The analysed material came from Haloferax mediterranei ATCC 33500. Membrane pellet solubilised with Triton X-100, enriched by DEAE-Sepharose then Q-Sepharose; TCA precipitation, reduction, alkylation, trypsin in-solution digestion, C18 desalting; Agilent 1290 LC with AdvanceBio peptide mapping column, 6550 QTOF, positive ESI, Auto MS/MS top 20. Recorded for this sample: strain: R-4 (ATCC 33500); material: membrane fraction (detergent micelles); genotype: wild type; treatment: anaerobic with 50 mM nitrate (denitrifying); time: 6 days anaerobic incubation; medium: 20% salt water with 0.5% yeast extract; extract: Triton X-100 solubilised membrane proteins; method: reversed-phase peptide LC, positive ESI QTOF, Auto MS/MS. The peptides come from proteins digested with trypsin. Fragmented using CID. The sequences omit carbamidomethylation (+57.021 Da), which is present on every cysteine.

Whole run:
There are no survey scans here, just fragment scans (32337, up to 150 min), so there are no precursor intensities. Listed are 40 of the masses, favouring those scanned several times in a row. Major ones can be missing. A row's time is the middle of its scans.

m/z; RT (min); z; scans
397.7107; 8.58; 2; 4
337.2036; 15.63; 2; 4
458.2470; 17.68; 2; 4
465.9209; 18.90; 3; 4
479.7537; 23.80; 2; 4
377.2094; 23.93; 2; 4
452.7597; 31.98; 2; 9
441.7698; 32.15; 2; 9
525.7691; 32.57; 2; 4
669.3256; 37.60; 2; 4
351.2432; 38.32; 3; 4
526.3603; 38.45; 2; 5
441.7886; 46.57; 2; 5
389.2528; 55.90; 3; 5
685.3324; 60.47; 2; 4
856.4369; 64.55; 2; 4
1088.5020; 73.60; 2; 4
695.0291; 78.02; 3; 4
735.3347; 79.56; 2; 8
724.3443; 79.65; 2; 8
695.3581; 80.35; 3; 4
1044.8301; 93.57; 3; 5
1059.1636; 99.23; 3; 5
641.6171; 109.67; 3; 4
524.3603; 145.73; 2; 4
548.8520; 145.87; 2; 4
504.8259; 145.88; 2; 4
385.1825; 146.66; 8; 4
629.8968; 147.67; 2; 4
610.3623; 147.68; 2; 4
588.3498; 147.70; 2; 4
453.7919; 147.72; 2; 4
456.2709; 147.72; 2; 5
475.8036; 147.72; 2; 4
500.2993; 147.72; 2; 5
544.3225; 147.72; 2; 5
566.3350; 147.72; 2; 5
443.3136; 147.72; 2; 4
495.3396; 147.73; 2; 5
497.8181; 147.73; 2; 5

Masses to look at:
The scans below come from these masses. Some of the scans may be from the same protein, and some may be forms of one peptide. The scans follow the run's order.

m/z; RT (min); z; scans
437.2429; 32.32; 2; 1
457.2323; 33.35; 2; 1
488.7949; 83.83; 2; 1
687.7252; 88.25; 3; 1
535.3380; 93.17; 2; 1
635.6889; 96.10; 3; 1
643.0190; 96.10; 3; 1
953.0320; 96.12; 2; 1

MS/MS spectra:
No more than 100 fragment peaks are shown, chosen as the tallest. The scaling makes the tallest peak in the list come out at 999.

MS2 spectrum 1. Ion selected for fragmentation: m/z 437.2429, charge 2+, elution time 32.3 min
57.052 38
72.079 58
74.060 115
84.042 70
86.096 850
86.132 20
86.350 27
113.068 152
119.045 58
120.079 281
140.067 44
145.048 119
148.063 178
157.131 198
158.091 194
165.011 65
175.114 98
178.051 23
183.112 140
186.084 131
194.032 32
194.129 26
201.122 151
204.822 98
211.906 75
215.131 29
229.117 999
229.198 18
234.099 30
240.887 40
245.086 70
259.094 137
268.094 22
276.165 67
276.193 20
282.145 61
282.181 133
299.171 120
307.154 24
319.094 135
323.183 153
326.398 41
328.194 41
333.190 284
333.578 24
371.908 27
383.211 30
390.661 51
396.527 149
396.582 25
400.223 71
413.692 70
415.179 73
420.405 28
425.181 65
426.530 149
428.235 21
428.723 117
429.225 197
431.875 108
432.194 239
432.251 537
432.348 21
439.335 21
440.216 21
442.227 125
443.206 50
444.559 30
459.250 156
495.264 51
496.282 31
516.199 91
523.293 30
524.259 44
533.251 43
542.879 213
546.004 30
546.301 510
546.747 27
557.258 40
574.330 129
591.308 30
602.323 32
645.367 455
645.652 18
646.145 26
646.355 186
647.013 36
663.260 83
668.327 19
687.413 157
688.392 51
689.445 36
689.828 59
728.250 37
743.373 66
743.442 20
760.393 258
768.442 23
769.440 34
Peak labels:
276.17 y2+
333.19 y3+
432.25 y4+
546.30 y5+
645.37 y6+
323.18 y6++
760.39 y7+
229.12 b2+
442.23 b4+
158.09 y1-NH3+
743.37 y7-NH3+
523.29 b5-H2O+
201.12 a2+
428.24 parent-H2O++
428.72 parent-NH3++
72.08 imm V
74.06 imm T
86.10 imm L/I
Candidate: LDVNVGTR (confidence 99%)
Protein: Gas vesicle ATPase GvpN (gvpN, Q02239)

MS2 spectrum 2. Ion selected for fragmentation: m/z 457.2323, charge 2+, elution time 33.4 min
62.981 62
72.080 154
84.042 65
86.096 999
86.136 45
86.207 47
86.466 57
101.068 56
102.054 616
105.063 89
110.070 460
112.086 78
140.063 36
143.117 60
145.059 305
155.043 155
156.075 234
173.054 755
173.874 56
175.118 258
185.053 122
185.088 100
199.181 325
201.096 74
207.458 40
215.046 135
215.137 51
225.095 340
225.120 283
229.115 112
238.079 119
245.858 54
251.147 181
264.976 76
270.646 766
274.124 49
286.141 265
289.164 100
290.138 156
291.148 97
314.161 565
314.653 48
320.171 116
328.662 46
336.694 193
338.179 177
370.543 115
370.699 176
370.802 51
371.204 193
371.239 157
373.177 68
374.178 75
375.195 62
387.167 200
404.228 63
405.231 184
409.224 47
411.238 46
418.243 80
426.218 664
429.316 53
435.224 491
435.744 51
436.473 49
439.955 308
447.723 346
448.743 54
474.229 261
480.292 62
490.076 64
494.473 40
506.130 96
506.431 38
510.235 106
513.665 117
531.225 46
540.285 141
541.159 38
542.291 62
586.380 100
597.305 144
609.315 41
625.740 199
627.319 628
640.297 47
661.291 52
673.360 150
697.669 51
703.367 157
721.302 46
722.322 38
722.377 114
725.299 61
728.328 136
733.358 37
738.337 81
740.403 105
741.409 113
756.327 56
Peak labels: nothing assigned
Candidate: none found

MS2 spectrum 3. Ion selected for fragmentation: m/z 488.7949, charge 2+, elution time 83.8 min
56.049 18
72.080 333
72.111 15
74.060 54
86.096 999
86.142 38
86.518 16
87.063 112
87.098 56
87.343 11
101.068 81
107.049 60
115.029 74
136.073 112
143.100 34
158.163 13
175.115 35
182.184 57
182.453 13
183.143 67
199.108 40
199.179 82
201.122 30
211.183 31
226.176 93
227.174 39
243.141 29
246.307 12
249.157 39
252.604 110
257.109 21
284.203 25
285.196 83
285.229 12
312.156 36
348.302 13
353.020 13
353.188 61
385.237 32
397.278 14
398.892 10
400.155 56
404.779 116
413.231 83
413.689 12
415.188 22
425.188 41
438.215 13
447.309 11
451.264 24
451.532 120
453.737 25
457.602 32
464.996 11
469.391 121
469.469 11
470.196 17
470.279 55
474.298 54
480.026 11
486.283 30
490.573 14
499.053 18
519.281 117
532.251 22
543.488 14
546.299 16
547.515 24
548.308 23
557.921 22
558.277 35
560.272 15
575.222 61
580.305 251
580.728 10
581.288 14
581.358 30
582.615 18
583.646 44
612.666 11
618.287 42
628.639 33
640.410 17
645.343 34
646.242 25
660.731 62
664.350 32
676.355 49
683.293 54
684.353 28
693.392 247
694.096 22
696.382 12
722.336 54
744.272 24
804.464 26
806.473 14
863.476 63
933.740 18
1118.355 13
Peak labels:
175.12 y1+
451.26 y3+
580.31 y4+
693.39 y5+
806.47 y6+
397.28 b4+
676.36 y5-NH3+
519.28 internal ILEY
86.10 imm L/I
136.07 imm Y
Candidate: LGILEYLR (confidence 95%)
Protein: 3-hydroxyacyl-CoA dehydrogenase (hbd3, I3RB66)

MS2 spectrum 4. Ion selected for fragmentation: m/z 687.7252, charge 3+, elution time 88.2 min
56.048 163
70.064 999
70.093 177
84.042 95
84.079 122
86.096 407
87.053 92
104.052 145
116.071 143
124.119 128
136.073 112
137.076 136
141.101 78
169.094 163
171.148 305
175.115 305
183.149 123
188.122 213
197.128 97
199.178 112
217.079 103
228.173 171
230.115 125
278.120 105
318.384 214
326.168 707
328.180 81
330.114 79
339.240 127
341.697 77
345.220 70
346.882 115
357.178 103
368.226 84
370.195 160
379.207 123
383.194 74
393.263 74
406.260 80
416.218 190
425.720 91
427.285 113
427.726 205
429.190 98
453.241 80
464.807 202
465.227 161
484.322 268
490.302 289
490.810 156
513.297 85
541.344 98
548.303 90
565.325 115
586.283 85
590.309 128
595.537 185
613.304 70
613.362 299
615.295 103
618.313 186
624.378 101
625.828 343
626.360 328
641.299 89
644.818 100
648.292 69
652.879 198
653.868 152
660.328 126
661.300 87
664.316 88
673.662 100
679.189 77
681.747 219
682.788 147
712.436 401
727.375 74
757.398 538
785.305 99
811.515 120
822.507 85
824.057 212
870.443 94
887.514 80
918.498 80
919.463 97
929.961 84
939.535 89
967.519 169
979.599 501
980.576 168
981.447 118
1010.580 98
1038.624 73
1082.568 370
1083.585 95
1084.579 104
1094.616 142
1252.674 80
Peak labels:
484.32 y4+
613.36 y5+
712.44 y6+
811.52 y7+
406.26 y7++
979.60 y9+
490.30 y9++
1094.62 y10+
652.88 y12++
626.36 b6+
757.40 b7+
379.21 b7++
427.73 b8++
1082.57 b10+
590.31 b11++
625.83 b12++
368.23 y3-NH3+
370.20 b7-H2O++
326.17 internal PID
383.19 internal DPAV
70.06 imm P
86.10 imm L/I
104.05 imm M
Candidate: RTLAPSMPIDPAVVEVPLR (confidence 99%)
Protein: Cation transporter (mnhE, I3R3H2)

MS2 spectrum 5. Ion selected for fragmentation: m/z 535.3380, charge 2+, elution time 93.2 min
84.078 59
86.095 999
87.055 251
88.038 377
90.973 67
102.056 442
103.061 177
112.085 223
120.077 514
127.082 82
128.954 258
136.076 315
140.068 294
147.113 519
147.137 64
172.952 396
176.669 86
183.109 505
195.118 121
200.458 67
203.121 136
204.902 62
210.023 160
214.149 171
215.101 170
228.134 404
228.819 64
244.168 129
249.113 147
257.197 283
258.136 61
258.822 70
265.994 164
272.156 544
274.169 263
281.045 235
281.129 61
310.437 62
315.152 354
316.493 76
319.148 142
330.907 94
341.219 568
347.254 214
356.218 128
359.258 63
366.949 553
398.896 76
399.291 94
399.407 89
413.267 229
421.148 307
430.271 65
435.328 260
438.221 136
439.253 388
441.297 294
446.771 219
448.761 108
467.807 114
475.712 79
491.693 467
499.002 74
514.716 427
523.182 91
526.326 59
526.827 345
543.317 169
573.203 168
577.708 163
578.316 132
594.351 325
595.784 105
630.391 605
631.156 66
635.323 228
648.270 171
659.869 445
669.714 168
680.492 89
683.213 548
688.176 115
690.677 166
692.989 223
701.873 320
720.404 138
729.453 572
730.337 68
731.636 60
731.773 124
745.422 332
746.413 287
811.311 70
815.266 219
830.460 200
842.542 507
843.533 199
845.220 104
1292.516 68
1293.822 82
Peak labels:
430.27 y4+
630.39 y6+
729.45 y7+
842.54 y8+
228.13 b2+
341.22 b3+
413.27 y8-NH3++
87.06 a1+
526.33 parent-H2O++
526.83 parent-NH3++
86.10 imm L/I
112.09 imm R-NH3
Candidate: NLLVSLLAAR (confidence 90%)
Protein: Potassium transporter TrkA (trkA, I3R3G4)

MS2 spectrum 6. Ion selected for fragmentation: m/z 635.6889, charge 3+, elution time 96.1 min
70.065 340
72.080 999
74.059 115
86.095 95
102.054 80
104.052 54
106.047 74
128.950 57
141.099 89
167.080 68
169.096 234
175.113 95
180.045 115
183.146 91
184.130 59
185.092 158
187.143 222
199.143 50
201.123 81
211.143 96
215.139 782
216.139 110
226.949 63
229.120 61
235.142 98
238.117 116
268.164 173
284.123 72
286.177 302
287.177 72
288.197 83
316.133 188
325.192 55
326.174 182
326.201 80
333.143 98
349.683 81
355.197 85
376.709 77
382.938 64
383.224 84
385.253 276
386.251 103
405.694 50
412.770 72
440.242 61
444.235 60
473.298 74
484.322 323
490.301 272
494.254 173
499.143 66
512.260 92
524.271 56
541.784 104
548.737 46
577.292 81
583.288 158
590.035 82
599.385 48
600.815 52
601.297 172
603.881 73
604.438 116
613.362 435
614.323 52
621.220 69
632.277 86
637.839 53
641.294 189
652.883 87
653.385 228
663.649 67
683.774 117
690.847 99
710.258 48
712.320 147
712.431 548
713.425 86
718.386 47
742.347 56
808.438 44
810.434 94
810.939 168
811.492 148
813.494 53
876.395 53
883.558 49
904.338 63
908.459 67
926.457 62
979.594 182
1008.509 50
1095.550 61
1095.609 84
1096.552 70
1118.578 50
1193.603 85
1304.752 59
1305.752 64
Against scan 4, the neutral mass is about 156.11 Da lighter. The peaks in common include that scan's y4+, y5+, y6+, y9+, y9++ and y12++. Moved by the same mass: that scan's b7+ to 601.30 (b6+ here), b10+ to 926.46 (b9+ here).
Peak labels:
288.20 y2+
385.25 y3+
484.32 y4+
613.36 y5+
712.43 y6+
811.49 y7+
979.59 y9+
490.30 y9++
1304.75 y12+
652.88 y12++
718.39 y13++
810.43 y15++
215.14 b2+
286.18 b3+
383.22 b4+
601.30 b6+
926.46 b9+
1193.60 b12+
268.16 b3-H2O+
583.29 b6-H2O+
908.46 b9-H2O+
74.06 a1+
187.14 a2+
167.08 internal PS-H2O
169.10 internal AP
183.15 internal PI-CO
185.09 internal PS
199.14 internal VV
211.14 internal PI
284.12 internal DPA
494.25 internal PIDPA
641.29 internal PSMPID
70.07 imm P
72.08 imm V
86.10 imm L/I
102.05 imm E
104.05 imm M
810.94 y15++ isotope
1305.75 y12+ isotope
Candidate: TLAPSMPIDPAVVEVPLR (confidence 99%)
Protein: Cation transporter (mnhE, I3R3H2)

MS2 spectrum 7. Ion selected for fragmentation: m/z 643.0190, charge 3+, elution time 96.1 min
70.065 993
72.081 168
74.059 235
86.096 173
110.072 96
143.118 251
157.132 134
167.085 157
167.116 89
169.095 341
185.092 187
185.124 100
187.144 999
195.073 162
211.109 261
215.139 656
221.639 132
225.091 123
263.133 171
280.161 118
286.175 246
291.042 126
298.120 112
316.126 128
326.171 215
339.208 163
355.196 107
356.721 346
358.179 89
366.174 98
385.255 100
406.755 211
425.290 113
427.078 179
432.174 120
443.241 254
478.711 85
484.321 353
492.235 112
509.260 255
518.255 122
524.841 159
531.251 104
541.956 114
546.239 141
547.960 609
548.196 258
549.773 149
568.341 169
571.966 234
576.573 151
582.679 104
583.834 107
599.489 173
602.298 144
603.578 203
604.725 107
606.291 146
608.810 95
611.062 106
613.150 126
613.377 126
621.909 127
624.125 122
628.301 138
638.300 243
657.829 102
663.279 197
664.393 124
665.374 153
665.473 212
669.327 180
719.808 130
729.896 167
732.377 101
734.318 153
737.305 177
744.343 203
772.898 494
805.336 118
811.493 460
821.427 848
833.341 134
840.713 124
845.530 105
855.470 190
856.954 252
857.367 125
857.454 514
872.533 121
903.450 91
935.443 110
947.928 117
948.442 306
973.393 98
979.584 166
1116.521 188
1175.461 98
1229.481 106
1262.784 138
Compared with scan 6, the neutral mass is about 21.99 Da heavier. Shared peaks include that scan's b2+, b3+, y3+, y4+, y5+, y7+ and y9+. Moved by the same mass, divided by the ion's charge: that scan's b9+ to 948.44, y15++ to 821.43.
Peak labels:
385.26 y3+
484.32 y4+
613.38 y5+
356.72 y6++
811.49 y7+
979.58 y9+
772.90 y14++
821.43 y15++
547.96 y15+++
856.95 y16++
215.14 b2+
286.18 b3+
948.44 b9+
1116.52 b11+
74.06 a1+
187.14 a2+
326.17 internal EVP
663.28 internal PSMPID[+21.9819]
70.07 imm P
72.08 imm V
86.10 imm L/I
857.45 y16++ isotope
Candidate: TLAPSMPIDPAVVEVPLR plus a sodium ion in place of a proton (+21.982 Da), site not determined (confidence 90%)
Protein: Cation transporter (mnhE, I3R3H2)

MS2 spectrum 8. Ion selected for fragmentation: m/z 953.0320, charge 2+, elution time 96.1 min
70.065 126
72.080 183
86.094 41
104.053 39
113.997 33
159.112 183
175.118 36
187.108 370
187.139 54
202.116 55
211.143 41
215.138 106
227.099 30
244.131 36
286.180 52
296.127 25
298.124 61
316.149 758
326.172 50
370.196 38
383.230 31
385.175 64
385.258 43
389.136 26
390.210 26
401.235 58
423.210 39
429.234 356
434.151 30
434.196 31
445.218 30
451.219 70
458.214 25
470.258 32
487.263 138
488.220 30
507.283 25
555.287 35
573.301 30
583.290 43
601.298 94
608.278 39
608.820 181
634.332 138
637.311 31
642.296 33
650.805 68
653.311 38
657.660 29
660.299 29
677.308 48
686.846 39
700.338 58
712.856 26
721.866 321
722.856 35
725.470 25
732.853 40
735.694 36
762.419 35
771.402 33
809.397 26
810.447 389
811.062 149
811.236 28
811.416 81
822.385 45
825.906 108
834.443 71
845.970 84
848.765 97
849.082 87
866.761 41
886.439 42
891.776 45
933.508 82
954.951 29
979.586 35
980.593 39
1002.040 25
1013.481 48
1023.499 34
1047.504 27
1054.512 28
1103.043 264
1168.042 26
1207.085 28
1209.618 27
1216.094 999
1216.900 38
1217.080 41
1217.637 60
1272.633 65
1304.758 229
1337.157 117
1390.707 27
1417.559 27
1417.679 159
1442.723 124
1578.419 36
The same neutral mass as scan 6, at another charge and at about the same time. Shared peaks include that scan's b2+, b3+, b4+, b6+, y3+, y9+, y12+ and y15++.
Peak labels:
175.12 y1+
385.26 y3+
979.59 y9+
1304.76 y12+
810.45 y15++
845.97 y16++
215.14 b2+
286.18 b3+
383.23 b4+
470.26 b5+
601.30 b6+
1023.50 b10+
583.29 b6-H2O+
573.30 a6+
70.07 imm P
72.08 imm V
86.09 imm L/I
104.05 imm M
980.59 y9+ isotope
Candidate: TLAPSMPIDPAVVEVPLR (confidence 99%)
Protein: Cation transporter (mnhE, I3R3H2)

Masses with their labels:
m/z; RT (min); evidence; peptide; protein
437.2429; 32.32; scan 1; LDVNVGTR; gvpN
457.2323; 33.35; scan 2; no label; -
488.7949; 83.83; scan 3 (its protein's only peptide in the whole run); LGILEYLR; hbd3 (rests on one peptide)
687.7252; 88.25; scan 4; RTLAPSMPIDPAVVEVPLR; mnhE
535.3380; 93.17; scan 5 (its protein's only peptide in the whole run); NLLVSLLAAR; trkA (rests on one peptide)
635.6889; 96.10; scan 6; TLAPSMPIDPAVVEVPLR; mnhE
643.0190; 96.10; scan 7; TLAPSMPIDPAVVEVPLR + a sodium ion in place of a proton (+21.982 Da) (site open); mnhE
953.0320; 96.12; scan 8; TLAPSMPIDPAVVEVPLR; mnhE

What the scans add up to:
- Scans 4, 6, 7 and 8: 2 peptides of Cation transporter (mnhE, I3R3H2). These scans cover residues 88-106 of its 198 residues.